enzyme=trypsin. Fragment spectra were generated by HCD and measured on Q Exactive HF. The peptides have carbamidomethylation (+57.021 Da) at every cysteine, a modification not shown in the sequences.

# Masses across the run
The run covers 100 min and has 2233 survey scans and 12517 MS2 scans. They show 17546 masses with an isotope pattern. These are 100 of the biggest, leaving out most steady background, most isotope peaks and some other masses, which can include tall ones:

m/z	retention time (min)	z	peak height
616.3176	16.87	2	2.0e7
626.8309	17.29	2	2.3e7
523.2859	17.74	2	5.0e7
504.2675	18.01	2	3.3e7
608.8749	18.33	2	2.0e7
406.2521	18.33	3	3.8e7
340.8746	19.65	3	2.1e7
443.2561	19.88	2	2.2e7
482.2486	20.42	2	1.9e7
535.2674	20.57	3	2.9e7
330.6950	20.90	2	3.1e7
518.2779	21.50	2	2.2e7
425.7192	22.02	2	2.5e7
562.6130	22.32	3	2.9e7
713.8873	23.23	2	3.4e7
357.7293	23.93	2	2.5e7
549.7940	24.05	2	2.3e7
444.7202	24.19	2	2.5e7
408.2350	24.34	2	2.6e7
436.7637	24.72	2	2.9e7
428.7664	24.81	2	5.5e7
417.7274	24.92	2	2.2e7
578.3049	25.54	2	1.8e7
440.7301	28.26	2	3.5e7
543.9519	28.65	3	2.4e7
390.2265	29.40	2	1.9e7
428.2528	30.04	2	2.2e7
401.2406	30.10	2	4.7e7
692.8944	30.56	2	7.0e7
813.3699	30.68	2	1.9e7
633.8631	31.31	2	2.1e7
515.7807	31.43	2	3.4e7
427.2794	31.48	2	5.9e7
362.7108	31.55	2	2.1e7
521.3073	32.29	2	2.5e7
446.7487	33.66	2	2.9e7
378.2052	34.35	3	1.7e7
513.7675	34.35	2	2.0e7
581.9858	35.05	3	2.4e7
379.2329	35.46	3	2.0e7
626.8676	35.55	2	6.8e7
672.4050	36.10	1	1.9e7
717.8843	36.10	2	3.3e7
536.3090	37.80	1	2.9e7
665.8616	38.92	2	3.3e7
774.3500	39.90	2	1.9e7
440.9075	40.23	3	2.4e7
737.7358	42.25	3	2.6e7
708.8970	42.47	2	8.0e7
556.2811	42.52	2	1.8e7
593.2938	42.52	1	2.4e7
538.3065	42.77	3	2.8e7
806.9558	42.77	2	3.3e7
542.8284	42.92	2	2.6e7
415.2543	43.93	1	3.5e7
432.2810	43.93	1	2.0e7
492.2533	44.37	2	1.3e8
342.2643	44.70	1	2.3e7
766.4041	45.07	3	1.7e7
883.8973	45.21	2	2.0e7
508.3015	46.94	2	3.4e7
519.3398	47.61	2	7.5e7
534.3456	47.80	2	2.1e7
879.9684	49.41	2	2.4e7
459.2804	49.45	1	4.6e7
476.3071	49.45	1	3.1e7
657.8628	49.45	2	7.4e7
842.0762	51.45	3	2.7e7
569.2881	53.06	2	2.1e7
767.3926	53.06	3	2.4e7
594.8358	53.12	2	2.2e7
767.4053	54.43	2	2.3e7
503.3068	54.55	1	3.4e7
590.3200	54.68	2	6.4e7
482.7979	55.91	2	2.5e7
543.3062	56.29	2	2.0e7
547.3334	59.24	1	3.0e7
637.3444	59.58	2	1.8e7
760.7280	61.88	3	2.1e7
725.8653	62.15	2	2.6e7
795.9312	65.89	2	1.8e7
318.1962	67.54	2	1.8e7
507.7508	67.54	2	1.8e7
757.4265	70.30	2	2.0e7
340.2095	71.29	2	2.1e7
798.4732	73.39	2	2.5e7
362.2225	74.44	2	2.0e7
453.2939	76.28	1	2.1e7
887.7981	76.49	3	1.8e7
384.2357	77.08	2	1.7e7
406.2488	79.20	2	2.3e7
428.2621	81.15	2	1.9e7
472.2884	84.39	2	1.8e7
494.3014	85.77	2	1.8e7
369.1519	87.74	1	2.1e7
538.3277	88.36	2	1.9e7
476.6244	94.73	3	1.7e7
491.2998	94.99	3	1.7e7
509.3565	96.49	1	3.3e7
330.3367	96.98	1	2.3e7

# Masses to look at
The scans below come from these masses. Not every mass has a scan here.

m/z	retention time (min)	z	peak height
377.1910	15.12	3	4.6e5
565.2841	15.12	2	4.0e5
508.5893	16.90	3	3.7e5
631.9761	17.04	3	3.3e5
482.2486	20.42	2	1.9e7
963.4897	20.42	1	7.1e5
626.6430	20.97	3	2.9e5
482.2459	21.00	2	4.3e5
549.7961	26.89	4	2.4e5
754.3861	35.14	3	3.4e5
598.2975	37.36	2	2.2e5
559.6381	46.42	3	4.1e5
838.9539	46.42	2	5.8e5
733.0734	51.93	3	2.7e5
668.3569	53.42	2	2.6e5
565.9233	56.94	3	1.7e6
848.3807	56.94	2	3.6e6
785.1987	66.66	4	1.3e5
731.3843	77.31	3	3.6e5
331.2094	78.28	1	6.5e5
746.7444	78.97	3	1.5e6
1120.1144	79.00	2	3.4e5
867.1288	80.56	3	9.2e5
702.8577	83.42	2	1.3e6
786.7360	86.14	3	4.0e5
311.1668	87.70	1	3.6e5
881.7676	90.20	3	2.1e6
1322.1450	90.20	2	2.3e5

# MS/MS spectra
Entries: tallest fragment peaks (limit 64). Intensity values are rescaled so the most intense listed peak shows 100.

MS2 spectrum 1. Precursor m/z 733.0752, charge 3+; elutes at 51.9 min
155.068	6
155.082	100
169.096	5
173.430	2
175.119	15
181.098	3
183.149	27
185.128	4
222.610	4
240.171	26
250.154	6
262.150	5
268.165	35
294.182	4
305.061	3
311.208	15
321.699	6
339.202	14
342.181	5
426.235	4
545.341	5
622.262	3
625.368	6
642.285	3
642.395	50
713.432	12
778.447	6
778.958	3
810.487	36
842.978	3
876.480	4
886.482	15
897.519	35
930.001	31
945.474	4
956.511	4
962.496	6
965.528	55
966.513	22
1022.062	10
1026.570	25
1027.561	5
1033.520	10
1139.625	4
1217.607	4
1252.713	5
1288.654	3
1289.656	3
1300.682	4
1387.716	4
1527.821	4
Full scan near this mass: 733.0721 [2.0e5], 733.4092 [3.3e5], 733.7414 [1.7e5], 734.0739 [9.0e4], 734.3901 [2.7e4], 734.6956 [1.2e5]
What each peak is: 155.082 = b2, 169.096 = internal PA, 175.119 = y1, 185.128 = internal IA, 240.171 = a3, 250.154 = b3-18, 262.150 = y2, 268.165 = b3, 311.208 = a4, 321.699 = y6(2+), 339.202 = b4, 426.235 = b5, 545.341 = y5, 625.368 = y6-17, 642.395 = y6, 713.432 = y7, 778.447 = y14(2+), 810.487 = y8, 842.978 = y15(2+), 886.482 = y16(2+), 897.519 = y9, 930.001 = y17(2+), 945.474 = b9, 956.511 = y18-18(2+), 965.528 = y18(2+), 1022.062 = y19(2+), 1026.570 = y10, 1139.625 = y11, 1252.713 = y12, 1300.682 = b12, 1387.716 = b13
Potential peptides:
* GPIASSEFRLIESPAPGIISR: very strong, 99%

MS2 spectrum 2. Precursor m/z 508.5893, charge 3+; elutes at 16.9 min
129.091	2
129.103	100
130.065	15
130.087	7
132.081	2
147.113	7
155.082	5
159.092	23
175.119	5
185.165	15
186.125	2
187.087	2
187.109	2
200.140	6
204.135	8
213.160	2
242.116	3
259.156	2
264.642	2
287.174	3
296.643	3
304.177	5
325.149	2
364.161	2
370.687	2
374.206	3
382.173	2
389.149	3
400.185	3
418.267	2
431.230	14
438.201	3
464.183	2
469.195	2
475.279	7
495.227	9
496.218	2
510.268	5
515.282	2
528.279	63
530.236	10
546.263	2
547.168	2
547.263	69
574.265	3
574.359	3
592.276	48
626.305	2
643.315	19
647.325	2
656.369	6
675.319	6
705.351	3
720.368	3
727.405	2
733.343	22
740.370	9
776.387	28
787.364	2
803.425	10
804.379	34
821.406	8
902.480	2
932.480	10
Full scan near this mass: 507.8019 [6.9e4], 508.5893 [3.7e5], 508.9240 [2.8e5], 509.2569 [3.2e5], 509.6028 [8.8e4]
What each peak is: 129.103 = y1-18, 130.087 = y1-17, 147.113 = y1, 155.082 = internal PG, 159.092 = Imm-W, 186.125 = y2-18, 187.109 = y2-17, 200.140 = internal AK, 204.135 = y2, 242.116 = internal PGS, 264.642 = y6-64(2+), 287.174 = y3-64, 296.643 = y6(2+), 304.177 = b2, 374.206 = y4-64, 389.149 = internal PGSM(ox), 438.201 = y4, 495.227 = y5, 528.279 = y6-64, 530.236 = b4-17, 547.263 = b4, 574.265 = y6-18, 592.276 = y6, 656.369 = y7-64, 675.319 = y12-18(2+), 705.351 = a5, 720.368 = y7, 733.343 = b5, 776.387 = a6, 804.379 = b6, 932.480 = b7
Potential peptides:
* RFQDWAKPGSM(ox)GK: very strong, 99%

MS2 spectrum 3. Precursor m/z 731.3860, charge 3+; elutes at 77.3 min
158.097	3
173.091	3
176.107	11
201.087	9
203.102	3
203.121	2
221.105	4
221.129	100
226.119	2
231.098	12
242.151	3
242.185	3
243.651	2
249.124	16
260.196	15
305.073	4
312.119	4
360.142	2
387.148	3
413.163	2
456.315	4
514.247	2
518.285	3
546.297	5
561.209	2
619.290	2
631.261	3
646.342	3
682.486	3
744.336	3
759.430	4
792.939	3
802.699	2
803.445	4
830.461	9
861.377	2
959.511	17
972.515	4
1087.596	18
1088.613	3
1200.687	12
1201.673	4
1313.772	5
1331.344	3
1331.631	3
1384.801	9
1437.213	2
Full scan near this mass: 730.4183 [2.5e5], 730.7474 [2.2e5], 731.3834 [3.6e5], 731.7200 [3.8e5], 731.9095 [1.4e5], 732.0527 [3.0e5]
What each peak is: 173.091 = internal EA-28, 201.087 = internal EA, 203.102 = internal TE-28, 221.129 = a2, 231.098 = internal TE, 242.151 = internal IQ, 242.185 = y2-18, 249.124 = b2, 260.196 = y2, 360.142 = internal TEE, 518.285 = y4, 646.342 = y5, 759.430 = y6, 792.939 = y14(2+), 830.461 = y7, 861.377 = b8-18, 959.511 = y8, 972.515 = y17(2+), 1087.596 = y9, 1200.687 = y10, 1313.772 = y11, 1384.801 = y12
Potential peptides:
* TFTEEAEALLKEAIQEELK: very strong, 99%

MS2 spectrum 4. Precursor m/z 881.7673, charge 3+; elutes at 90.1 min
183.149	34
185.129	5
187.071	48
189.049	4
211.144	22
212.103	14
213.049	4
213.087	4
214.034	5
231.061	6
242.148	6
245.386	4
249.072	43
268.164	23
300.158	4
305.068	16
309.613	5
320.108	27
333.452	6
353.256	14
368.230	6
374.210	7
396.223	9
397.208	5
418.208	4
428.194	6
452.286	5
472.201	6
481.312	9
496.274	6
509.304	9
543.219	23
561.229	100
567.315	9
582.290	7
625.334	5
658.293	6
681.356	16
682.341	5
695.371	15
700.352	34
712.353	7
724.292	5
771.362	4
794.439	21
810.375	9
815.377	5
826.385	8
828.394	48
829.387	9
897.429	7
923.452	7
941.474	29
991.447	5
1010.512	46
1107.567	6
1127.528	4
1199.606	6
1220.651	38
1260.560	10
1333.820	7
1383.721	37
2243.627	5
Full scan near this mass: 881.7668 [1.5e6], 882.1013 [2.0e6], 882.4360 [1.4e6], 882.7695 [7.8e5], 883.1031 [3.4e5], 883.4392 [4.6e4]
What each peak is: 212.103 = internal GGP, 231.061 = y2-18, 242.148 = internal GLA, 249.072 = y2, 268.164 = internal GPL, 300.158 = internal LGE, 320.108 = y3, 374.210 = internal PLY, 397.208 = internal PLGE, 452.286 = internal PLGLA, 472.201 = y5-18, 561.229 = internal PGGSFD, 567.315 = internal PLGLAD, 681.356 = b8, 682.341 = y7-18, 700.352 = y7, 794.439 = b9, 815.377 = y8, 1010.512 = b11, 1107.567 = b12, 1220.651 = b13, 1260.560 = y13, 1383.721 = b14
Potential peptides:
* VAGGPLGEITDPLYPGGSFDPLGLADD: strong, 90%

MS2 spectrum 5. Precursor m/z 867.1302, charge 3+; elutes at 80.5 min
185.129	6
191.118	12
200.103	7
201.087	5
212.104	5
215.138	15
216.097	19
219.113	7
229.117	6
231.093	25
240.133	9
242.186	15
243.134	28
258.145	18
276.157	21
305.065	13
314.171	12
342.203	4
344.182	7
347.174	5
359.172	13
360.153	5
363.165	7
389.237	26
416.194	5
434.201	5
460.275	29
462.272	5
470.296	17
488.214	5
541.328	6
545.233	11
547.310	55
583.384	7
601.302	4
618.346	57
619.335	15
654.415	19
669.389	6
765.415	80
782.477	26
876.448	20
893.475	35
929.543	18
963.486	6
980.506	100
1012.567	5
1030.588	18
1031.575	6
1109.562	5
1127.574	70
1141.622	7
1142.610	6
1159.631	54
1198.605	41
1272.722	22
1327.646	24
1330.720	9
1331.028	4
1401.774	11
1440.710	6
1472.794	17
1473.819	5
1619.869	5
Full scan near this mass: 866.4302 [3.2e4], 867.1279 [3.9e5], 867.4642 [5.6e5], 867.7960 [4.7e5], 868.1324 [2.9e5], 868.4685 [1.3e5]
What each peak is: 185.129 = internal LA, 191.118 = internal AF-28, 200.103 = internal AQ, 201.087 = internal EA, 215.138 = internal EL-28, 216.097 = internal SQ, 219.113 = internal AF, 229.117 = internal LD, 242.186 = b2, 243.134 = internal EL, 258.145 = y2-18, 276.157 = y2, 314.171 = internal LEA, 342.203 = internal LDL, 344.182 = internal TEL, 347.174 = internal AQF, 363.165 = internal FSQ, 389.237 = y3, 434.201 = internal AFSQ, 460.275 = y4, 470.296 = b4, 547.310 = y5, 583.384 = b5, 618.346 = y6, 654.415 = b6, 765.415 = y7, 782.477 = b7, 876.448 = y8-17, 893.475 = y8, 929.543 = b8, 963.486 = y9-17, 980.506 = y9, 1012.567 = b9-18, 1030.588 = b9, 1109.562 = y10-18, 1127.574 = y10, 1141.622 = b10-18, 1142.610 = b10-17, 1159.631 = b10, 1198.605 = y11, 1272.722 = b11, 1327.646 = y12, 1401.774 = b12, 1440.710 = y13, 1472.794 = b13, 1619.869 = b14
Potential peptides:
* LKLDLAQFTELEAFSQFASALEK: very strong, 99%

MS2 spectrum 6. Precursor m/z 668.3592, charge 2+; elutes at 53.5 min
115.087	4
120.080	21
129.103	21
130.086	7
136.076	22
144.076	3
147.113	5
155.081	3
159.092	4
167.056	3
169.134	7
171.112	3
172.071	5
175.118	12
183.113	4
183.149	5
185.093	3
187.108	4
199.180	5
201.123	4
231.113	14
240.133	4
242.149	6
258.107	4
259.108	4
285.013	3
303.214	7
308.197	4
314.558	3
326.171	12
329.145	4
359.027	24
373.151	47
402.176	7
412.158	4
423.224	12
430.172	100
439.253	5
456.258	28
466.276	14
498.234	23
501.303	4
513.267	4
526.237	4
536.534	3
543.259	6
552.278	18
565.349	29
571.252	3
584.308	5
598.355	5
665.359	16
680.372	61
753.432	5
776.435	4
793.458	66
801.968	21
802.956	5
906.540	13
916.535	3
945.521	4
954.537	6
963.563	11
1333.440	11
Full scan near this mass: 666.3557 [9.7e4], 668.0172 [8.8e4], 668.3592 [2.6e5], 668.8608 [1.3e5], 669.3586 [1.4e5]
What each peak is: 120.080 = Imm-F, 129.103 = y1-18, 130.086 = y1-17, 136.076 = Imm-Y, 144.076 = internal NG-28, 147.113 = y1, 171.112 = internal GL, 172.071 = internal NG, 231.113 = a2, 259.108 = b2, 303.214 = y2, 373.151 = b3, 402.176 = a4, 412.158 = b4-18, 430.172 = b4, 466.276 = y3, 543.259 = b5, 565.349 = y4, 680.372 = y5, 776.435 = y6-17, 793.458 = y6, 906.540 = y7, 963.563 = y8
Potential peptides:
* (pyro)-QFNGLLDVYRK: weak, 50%
* (pyro)-QFNGLIDVYRK: weak, 50%
The sequence fits with Ile and with Leu.

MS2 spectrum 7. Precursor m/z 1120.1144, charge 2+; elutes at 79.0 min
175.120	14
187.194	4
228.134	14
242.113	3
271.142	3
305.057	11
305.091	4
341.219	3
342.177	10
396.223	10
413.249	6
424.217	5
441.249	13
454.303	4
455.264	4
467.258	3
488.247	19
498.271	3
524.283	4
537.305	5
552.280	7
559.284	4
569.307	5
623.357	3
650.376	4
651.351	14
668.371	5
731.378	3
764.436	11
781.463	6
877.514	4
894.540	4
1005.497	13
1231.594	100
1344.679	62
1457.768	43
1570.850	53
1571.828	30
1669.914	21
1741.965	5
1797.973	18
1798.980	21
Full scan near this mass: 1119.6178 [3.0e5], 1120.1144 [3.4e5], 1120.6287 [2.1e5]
What each peak is: 175.120 = y1, 228.134 = b3, 271.142 = internal NVG, 341.219 = internal GAVL, 342.177 = b4, 413.249 = a5, 424.217 = b5-17, 441.249 = b5, 488.247 = y4, 498.271 = b6, 552.280 = b7-17, 559.284 = y5, 569.307 = b7, 651.351 = b8-17, 668.371 = b8, 764.436 = b9-17, 781.463 = b9, 877.514 = b10-17, 894.540 = b10, 1005.497 = y9, 1231.594 = y11, 1344.679 = y12, 1457.768 = y13, 1570.850 = y14, 1669.914 = y15, 1797.973 = y17, 1798.980 = y17 isotope
Potential peptides:
* GGLNVGAVLILPEGFELAPTDR selected as M+1: very strong, 99%

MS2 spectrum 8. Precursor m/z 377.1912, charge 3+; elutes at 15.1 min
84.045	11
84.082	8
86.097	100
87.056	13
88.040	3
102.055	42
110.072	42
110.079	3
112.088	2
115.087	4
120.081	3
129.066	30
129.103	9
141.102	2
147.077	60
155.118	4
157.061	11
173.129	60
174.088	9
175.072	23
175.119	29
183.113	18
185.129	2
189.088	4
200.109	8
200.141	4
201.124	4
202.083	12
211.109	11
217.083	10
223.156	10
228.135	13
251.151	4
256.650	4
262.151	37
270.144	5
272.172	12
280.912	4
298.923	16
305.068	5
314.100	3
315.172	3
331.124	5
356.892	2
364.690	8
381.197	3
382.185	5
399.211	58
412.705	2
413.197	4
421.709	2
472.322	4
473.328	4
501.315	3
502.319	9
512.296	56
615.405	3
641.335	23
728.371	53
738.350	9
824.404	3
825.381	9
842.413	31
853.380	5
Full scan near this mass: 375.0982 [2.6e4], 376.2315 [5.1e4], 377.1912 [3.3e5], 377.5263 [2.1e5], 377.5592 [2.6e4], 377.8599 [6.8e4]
What each peak is: 84.045 = Imm-E-18, 86.097 = Imm-L/I, 87.056 = Imm-N, 102.055 = Imm-E, 110.072 = Imm-H, 112.088 = Imm-R-17, 147.077 = a2, 157.061 = b2-18, 173.129 = internal SL-28, 174.088 = internal NS-28, 175.072 = b2, 175.119 = y1, 183.113 = internal SL-18, 189.088 = internal SE-28, 200.109 = y3(2+), 200.141 = internal LN-28, 201.124 = internal SL, 202.083 = internal NS, 217.083 = internal SE, 223.156 = internal LH-28, 228.135 = internal LN, 251.151 = internal LH, 256.650 = y4(2+), 262.151 = y2, 270.144 = b3-18, 331.124 = internal NSE, 364.690 = y6(2+), 381.197 = y3-18, 382.185 = y3-17, 399.211 = y3, 412.705 = y7-18(2+), 413.197 = y7-17(2+), 421.709 = y7(2+), 512.296 = y4, 641.335 = y5, 728.371 = y6, 824.404 = y7-18, 825.381 = y7-17, 842.413 = y7
Potential peptides:
* SSLNSELHSR: very strong, 99%

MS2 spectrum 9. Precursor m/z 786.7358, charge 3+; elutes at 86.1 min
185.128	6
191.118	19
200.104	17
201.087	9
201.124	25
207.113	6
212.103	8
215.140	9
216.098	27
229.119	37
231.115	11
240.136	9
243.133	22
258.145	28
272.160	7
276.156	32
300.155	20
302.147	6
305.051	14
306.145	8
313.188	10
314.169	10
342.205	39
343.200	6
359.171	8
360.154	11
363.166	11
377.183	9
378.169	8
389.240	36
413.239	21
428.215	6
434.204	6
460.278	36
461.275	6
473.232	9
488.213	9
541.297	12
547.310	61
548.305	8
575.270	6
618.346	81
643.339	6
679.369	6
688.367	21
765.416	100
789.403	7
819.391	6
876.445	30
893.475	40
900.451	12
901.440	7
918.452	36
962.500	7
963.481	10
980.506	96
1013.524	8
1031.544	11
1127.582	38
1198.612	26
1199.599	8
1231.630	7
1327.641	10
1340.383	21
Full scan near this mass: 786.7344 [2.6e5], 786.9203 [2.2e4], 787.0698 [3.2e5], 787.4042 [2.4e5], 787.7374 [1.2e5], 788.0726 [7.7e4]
Against scan 5, the neutral mass is about 241.18 Da lighter. Recurring here: that scan's y4, y5, y6, y7, y8, y9, y10 and y11. Shifted by that mass: that scan's b4 to 229.119 (b2 here), b5 to 342.205 (b3 here), b6 to 413.239 (b4 here), b7 to 541.297 (b5 here), b8 to 688.367 (b6 here).
What each peak is: 185.128 = internal LA, 200.104 = internal AQ, 201.087 = internal EA, 201.124 = a2, 215.140 = internal EL-28, 216.098 = internal SQ, 229.119 = b2, 243.133 = internal EL, 258.145 = y2-18, 272.160 = internal SAL, 276.156 = y2, 300.155 = internal DLA, 306.145 = internal AFS, 313.188 = internal LAQ, 314.169 = internal LEA, 342.205 = b3, 343.200 = internal ASAL, 359.171 = internal QFT-18, 360.154 = internal FTE-18, 363.166 = internal FSQ, 377.183 = internal QFT, 378.169 = internal FTE, 389.240 = y3, 413.239 = b4, 428.215 = internal DLAQ, 434.204 = internal AFSQ, 460.278 = y4, 541.297 = b5, 547.310 = y5, 618.346 = y6, 688.367 = b6, 765.416 = y7, 876.445 = y8-17, 893.475 = y8, 900.451 = b8-18, 901.440 = b8-17, 918.452 = b8, 962.500 = y9-18, 963.481 = y9-17, 980.506 = y9, 1013.524 = b9-18, 1031.544 = b9, 1127.582 = y10, 1198.612 = y11, 1231.630 = b11
Potential peptides:
* LDLAQFTELEAFSQFASALEK: very strong, 99%

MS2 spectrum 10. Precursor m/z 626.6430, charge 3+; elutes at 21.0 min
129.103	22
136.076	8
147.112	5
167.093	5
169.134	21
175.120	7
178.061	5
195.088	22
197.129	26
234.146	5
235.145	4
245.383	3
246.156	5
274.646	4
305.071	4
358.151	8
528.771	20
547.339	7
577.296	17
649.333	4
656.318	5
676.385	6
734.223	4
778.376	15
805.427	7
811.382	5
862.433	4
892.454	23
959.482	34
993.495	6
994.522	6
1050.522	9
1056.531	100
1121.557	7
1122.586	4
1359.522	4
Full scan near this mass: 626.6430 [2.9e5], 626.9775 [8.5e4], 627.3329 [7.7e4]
What each peak is: 136.076 = Imm-Y, 167.093 = a2, 175.120 = y1, 195.088 = b2, 358.151 = b3, 547.339 = y4, 656.318 = b6, 676.385 = y5, 805.427 = y6, 811.382 = b8-17, 892.454 = y7, 993.495 = y8, 1050.522 = y9, 1121.557 = y10
Potential peptides:
* GHYLNATAGTSEEMIKR: very strong, 99%

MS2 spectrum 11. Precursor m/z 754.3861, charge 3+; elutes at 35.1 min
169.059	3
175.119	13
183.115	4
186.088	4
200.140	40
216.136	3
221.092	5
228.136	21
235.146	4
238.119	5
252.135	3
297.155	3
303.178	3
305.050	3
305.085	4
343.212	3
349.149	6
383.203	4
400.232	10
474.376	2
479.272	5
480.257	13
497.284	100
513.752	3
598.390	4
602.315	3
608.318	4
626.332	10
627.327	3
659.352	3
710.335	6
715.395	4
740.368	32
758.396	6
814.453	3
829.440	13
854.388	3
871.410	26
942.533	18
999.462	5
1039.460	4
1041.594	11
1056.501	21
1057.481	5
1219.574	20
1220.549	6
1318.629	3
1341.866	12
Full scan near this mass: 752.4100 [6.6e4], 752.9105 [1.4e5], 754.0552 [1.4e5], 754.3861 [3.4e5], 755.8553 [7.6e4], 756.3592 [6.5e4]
What each peak is: 175.119 = y1, 186.088 = internal GQ, 200.140 = a2, 216.136 = internal SK, 221.092 = internal YG, 228.136 = b2, 252.135 = internal PPG, 297.155 = b3-18, 303.178 = y3, 349.149 = internal YGQ, 383.203 = y4-17, 400.232 = y4, 480.257 = y5-17, 497.284 = y5, 608.318 = y6-18, 626.332 = y6, 740.368 = y7, 758.396 = b7, 829.440 = b8, 854.388 = y8-17, 871.410 = y8, 942.533 = b9, 999.462 = y9, 1039.460 = y10-17, 1041.594 = b10, 1056.501 = y10, 1219.574 = y11, 1318.629 = y12
Potential peptides:
* NLSESKVALVYGQMNEPPGAR selected as M+1: very strong, 99%

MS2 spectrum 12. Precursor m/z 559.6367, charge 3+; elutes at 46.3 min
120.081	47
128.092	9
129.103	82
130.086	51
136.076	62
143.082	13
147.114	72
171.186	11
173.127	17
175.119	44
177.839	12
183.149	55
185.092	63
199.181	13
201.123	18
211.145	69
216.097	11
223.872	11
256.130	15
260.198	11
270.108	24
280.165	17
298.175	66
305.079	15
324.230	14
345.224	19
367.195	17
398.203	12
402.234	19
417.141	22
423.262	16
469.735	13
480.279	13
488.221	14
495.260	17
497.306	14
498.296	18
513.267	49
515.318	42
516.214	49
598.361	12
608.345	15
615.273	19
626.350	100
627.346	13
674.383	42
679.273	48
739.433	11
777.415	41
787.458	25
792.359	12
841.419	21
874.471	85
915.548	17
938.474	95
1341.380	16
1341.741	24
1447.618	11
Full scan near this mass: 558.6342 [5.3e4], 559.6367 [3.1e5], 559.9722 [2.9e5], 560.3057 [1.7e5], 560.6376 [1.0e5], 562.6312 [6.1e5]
What each peak is: 129.103 = y1-18, 130.086 = y1-17, 136.076 = Imm-Y, 147.114 = y1, 183.149 = a2, 211.145 = b2, 260.198 = y2, 270.108 = internal PGD, 280.165 = internal PLS-18, 298.175 = internal PLS, 324.230 = b3, 423.262 = y3, 469.735 = y8(2+), 480.279 = b5-18, 498.296 = b5, 513.267 = internal PLSSQ, 516.214 = internal PGDM(ox)V, 598.361 = a6, 608.345 = b6-18, 626.350 = b6, 739.433 = b7, 777.415 = y7-64, 841.419 = y7, 874.471 = y8-64, 938.474 = y8
Potential peptides:
* IPLSSQLPGDM(ox)VYIK: very strong, 99%

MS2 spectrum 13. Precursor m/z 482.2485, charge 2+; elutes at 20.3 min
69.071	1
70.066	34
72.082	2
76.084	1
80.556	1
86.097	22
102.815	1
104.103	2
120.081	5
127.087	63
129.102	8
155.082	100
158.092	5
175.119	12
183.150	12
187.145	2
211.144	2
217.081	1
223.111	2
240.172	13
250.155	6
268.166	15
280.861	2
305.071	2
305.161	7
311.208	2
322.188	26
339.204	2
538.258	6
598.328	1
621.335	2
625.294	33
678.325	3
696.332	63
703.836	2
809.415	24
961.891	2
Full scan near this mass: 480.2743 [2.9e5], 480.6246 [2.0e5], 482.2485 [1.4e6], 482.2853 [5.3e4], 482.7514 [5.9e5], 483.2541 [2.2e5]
Against scan 1, this peptide measures about 1233.72 Da lighter. Shared peaks include that scan's b2, b3, b4 and y1.
What each peak is: 70.066 = Imm-P, 86.097 = Imm-L/I, 120.081 = Imm-F, 127.087 = a2, 155.082 = b2, 158.092 = y1-17, 175.119 = y1, 183.150 = internal PI-28, 211.144 = internal PI, 217.081 = internal SE, 240.172 = a3, 250.155 = b3-18, 268.166 = b3, 305.161 = y2-17, 311.208 = a4, 322.188 = y2, 339.204 = b4, 538.258 = y4, 625.294 = y5, 678.325 = y6-18, 696.332 = y6, 809.415 = y7
Potential peptides:
* GPIASSEFR: very strong, 99%

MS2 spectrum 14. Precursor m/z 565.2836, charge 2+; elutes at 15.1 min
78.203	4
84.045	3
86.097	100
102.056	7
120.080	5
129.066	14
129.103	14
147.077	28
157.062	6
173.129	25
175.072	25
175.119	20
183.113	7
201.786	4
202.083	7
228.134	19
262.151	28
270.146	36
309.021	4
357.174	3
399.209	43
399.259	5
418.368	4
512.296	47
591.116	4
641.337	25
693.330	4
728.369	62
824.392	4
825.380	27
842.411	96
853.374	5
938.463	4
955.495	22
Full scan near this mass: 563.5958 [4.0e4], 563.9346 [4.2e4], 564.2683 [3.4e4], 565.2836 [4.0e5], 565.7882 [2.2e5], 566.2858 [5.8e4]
The same neutral mass as scan 8, at another charge and at about the same time. Recurring here: scan 8's b2, y1, y2, y3, y4, y5, y6 and y7.
What each peak is: 84.045 = Imm-E-18, 86.097 = Imm-L/I, 102.056 = Imm-E, 147.077 = a2, 157.062 = b2-18, 175.072 = b2, 175.119 = y1, 202.083 = internal NS, 228.134 = internal LN, 262.151 = y2, 270.146 = b3-18, 399.209 = y3, 512.296 = y4, 641.337 = y5, 728.369 = y6, 825.380 = y7-17, 842.411 = y7, 938.463 = y8-17, 955.495 = y8
Potential peptides:
* SSLNSELHSR: very strong, 99%

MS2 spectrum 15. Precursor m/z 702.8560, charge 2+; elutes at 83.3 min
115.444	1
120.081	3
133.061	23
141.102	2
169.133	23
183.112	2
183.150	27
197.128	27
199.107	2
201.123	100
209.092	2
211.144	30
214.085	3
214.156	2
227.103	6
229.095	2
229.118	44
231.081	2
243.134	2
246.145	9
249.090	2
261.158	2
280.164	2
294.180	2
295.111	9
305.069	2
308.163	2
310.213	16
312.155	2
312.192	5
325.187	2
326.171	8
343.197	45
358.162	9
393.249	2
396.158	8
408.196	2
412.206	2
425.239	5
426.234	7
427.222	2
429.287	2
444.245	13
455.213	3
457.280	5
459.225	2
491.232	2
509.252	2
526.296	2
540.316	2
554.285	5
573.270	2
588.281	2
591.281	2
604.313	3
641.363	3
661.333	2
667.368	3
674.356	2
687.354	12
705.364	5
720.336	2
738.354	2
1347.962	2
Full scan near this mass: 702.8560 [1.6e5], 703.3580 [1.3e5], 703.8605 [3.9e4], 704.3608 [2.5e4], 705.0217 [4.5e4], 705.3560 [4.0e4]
What each peak is: 120.081 = Imm-F, 133.061 = y1, 169.133 = internal PV-28, 183.150 = internal PL-28, 197.128 = internal PV, 199.107 = internal TP, 201.123 = a2, 209.092 = internal EP-18, 211.144 = internal PL, 227.103 = internal EP, 229.118 = b2, 231.081 = internal M(ox)T-18, 243.134 = internal LE, 246.145 = y2, 249.090 = internal M(ox)T, 261.158 = internal LF, 294.180 = internal TPL-18, 295.111 = internal FM(ox), 310.213 = internal PVL, 312.192 = internal TPL, 325.187 = y3-18, 326.171 = y3-17, 343.197 = y3, 358.162 = b3, 396.158 = internal FM(ox)T, 408.196 = internal LFM(ox), 426.234 = y4-18, 427.222 = y4-17, 444.245 = y4, 455.213 = b4, 457.280 = internal PVLF, 459.225 = internal M(ox)TPL, 554.285 = b5, 573.270 = y5-18, 591.281 = y5, 604.313 = internal PVLFM(ox), 667.368 = b6, 705.364 = internal PVLFM(ox)T, 720.336 = y6-18, 738.354 = y6
Potential peptides:
* DLEPVLFM(ox)TPLN: moderate, 75%
* DLEPVLYMTPLN: very weak, 25%
The evidence is split between these peptides.

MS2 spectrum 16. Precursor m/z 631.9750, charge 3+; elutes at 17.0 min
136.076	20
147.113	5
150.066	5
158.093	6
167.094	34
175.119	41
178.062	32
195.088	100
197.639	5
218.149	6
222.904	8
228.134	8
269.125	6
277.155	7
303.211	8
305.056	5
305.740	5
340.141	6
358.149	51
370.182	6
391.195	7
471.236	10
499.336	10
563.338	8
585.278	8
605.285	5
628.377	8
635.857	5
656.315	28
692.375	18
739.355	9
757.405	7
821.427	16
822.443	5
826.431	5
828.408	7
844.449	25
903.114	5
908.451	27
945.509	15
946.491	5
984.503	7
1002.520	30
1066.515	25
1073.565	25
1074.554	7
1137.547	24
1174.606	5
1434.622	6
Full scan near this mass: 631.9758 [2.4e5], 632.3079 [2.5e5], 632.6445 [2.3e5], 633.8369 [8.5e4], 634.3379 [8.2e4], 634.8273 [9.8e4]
Compared with scan 10, this peptide measures about 16.00 Da heavier. The peaks in common include that scan's b2, b3, b6 and y1. Shifted by that mass: that scan's y4 to 563.338, y5 to 692.375, y6 to 821.427, y7 to 908.451, y9 to 1066.515.
What each peak is: 136.076 = Imm-Y, 158.093 = y1-17, 167.094 = a2, 175.119 = y1, 195.088 = b2, 228.134 = internal LN, 277.155 = internal YL, 303.211 = y2, 340.141 = b3-18, 358.149 = b3, 370.182 = b7-18(2+), 391.195 = internal YLN, 471.236 = b4, 499.336 = y4-64, 563.338 = y4, 585.278 = b5, 628.377 = y5-64, 656.315 = b6, 692.375 = y5, 739.355 = b7-18, 821.427 = y6, 828.408 = b8, 844.449 = y7-64, 908.451 = y7, 1002.520 = y9-64, 1066.515 = y9, 1073.565 = y10-64, 1137.547 = y10, 1174.606 = y11-64
Potential peptides:
* GHYLNATAGTSEEM(ox)IKR: very strong, 99%

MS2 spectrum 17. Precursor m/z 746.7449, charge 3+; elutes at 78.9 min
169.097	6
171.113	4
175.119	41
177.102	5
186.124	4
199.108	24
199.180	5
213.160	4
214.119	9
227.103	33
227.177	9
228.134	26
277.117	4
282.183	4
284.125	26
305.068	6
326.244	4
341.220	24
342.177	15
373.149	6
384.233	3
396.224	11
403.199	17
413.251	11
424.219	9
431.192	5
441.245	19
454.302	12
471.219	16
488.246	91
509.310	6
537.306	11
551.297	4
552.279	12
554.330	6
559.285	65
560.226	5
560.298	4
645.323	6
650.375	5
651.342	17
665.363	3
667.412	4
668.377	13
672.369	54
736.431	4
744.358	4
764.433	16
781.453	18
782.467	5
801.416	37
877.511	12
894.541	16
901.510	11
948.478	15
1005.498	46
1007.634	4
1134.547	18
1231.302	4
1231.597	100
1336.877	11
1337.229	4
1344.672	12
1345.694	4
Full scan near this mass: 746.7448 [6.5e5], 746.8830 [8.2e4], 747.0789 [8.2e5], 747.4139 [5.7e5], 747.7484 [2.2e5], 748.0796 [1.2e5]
What each peak is: 169.097 = internal AP, 171.113 = internal GL, 175.119 = y1, 186.124 = internal NV-28, 199.108 = internal PT, 199.180 = internal LI-28, 213.160 = internal VL, 214.119 = internal NV, 227.103 = internal PE, 227.177 = internal LI, 228.134 = b3, 277.117 = internal FE, 282.183 = internal LAP, 284.125 = internal PEG, 326.244 = internal VLI, 341.220 = internal GAVL, 342.177 = b4, 413.251 = a5, 424.219 = b5-17, 431.192 = internal PEGF, 441.245 = b5, 471.219 = y4-17, 488.246 = y4, 551.297 = b7-18, 552.279 = b7-17, 559.285 = y5, 651.342 = b8-17, 668.377 = b8, 672.369 = y6, 764.433 = b9-17, 781.453 = b9, 801.416 = y7, 877.511 = b10-17, 894.541 = b10, 948.478 = y8, 1005.498 = y9, 1007.634 = b11, 1134.547 = y10, 1231.597 = y11, 1344.672 = y12
Potential peptides:
* GGLNVGAVLILPEGFELAPTDR: very strong, 99%

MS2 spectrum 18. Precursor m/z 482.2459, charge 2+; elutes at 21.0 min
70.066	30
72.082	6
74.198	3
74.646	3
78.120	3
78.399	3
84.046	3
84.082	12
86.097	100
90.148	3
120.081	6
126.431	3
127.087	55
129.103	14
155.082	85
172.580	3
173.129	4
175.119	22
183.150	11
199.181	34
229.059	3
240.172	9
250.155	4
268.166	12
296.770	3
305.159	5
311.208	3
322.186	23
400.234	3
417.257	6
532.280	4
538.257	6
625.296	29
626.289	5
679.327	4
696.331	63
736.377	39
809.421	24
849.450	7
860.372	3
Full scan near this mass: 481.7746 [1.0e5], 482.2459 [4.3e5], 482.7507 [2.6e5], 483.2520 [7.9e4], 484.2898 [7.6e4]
The same precursor as scan 13. The peaks in common include that scan's b2, b3, y1, y2, y4, y5, y6 and y7.
What each peak is: 70.066 = Imm-P, 84.046 = Imm-E-18, 86.097 = Imm-L/I, 120.081 = Imm-F, 127.087 = a2, 155.082 = b2, 175.119 = y1, 240.172 = a3, 250.155 = b3-18, 268.166 = b3, 305.159 = y2-17, 322.186 = y2, 538.257 = y4, 625.296 = y5, 696.331 = y6, 809.421 = y7
Potential peptides:
* GPIASSEFR: strong, 90%

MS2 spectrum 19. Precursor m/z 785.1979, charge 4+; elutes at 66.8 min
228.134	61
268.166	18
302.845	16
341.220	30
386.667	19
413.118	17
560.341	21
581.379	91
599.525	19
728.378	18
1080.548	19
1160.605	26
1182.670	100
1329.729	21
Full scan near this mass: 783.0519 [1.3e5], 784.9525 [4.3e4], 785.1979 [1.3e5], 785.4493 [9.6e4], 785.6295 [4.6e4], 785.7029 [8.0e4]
What each peak is: 228.134 = b2, 268.166 = internal IGP, 341.220 = b3, 560.341 = y5, 1182.670 = y11, 1329.729 = y12
Potential peptides:
* NILVIGPVPGQKYSEIVFPILSPDPSTKK selected as M+1: weak, 55%

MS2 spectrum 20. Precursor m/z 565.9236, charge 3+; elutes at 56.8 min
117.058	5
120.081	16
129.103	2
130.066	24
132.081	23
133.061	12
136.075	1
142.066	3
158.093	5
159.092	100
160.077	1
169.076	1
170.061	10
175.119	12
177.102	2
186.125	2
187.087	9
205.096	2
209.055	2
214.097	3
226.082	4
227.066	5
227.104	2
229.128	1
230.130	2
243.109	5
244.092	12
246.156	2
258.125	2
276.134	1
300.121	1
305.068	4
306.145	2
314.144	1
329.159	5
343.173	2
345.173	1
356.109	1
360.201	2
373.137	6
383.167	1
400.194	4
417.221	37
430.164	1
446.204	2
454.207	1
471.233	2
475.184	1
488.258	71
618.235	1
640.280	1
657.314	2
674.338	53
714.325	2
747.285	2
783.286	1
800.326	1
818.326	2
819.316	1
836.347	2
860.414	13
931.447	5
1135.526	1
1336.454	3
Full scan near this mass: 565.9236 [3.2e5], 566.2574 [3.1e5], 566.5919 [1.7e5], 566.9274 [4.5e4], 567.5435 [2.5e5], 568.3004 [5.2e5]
What each peak is: 120.081 = Imm-F, 158.093 = y1-17, 159.092 = Imm-W, 175.119 = y1, 177.102 = internal GF-28, 205.096 = internal GF, 226.082 = b2-18, 227.066 = b2-17, 229.128 = y2-17, 230.130 = internal AW-28, 243.109 = internal AGN, 244.092 = b2, 246.156 = y2, 258.125 = internal AW, 276.134 = internal GFA, 306.145 = internal TGF, 314.144 = internal AGNA, 329.159 = y6-17(2+), 343.173 = y3-17, 356.109 = b3-17, 360.201 = y3, 373.137 = b3, 400.194 = y4-17, 417.221 = y4, 471.233 = y5-17, 488.258 = y5, 618.235 = b6, 657.314 = y6-17, 674.338 = y6, 747.285 = b7-18, 818.326 = b8-18, 819.316 = b8-17, 836.347 = b8, 860.414 = y7, 931.447 = y8, 1135.526 = y10
Potential peptides:
* DQESTGFAWWAGNAR: very strong, 99%

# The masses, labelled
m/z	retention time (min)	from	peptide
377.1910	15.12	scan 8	SSLNSELHSR
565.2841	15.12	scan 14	SSLNSELHSR
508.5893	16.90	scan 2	RFQDWAKPGSM(ox)GK
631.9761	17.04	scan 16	GHYLNATAGTSEEM(ox)IKR
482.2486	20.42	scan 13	GPIASSEFR
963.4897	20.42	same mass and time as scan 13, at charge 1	GPIASSEFR
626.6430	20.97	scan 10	GHYLNATAGTSEEMIKR
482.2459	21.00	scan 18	GPIASSEFR
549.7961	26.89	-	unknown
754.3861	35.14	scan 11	NLSESKVALVYGQMNEPPGAR selected as M+1
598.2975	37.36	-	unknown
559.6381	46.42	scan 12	IPLSSQLPGDM(ox)VYIK
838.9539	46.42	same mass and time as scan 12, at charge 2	IPLSSQLPGDM(ox)VYIK
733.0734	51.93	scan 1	GPIASSEFRLIESPAPGIISR
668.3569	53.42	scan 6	(pyro)-QFNGLLDVYRK (I or L uncertain)
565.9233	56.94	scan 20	DQESTGFAWWAGNAR
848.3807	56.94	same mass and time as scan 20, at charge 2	DQESTGFAWWAGNAR
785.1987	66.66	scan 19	NILVIGPVPGQKYSEIVFPILSPDPSTKK selected as M+1 (uncertain)
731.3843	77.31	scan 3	TFTEEAEALLKEAIQEELK
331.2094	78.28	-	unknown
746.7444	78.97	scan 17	GGLNVGAVLILPEGFELAPTDR
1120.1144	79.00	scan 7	GGLNVGAVLILPEGFELAPTDR selected as M+1
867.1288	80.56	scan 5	LKLDLAQFTELEAFSQFASALEK
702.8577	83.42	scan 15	DLEPVLFM(ox)TPLN (uncertain)
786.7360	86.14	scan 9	LDLAQFTELEAFSQFASALEK
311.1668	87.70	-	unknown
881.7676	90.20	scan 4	VAGGPLGEITDPLYPGGSFDPLGLADD
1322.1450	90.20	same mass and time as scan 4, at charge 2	VAGGPLGEITDPLYPGGSFDPLGLADD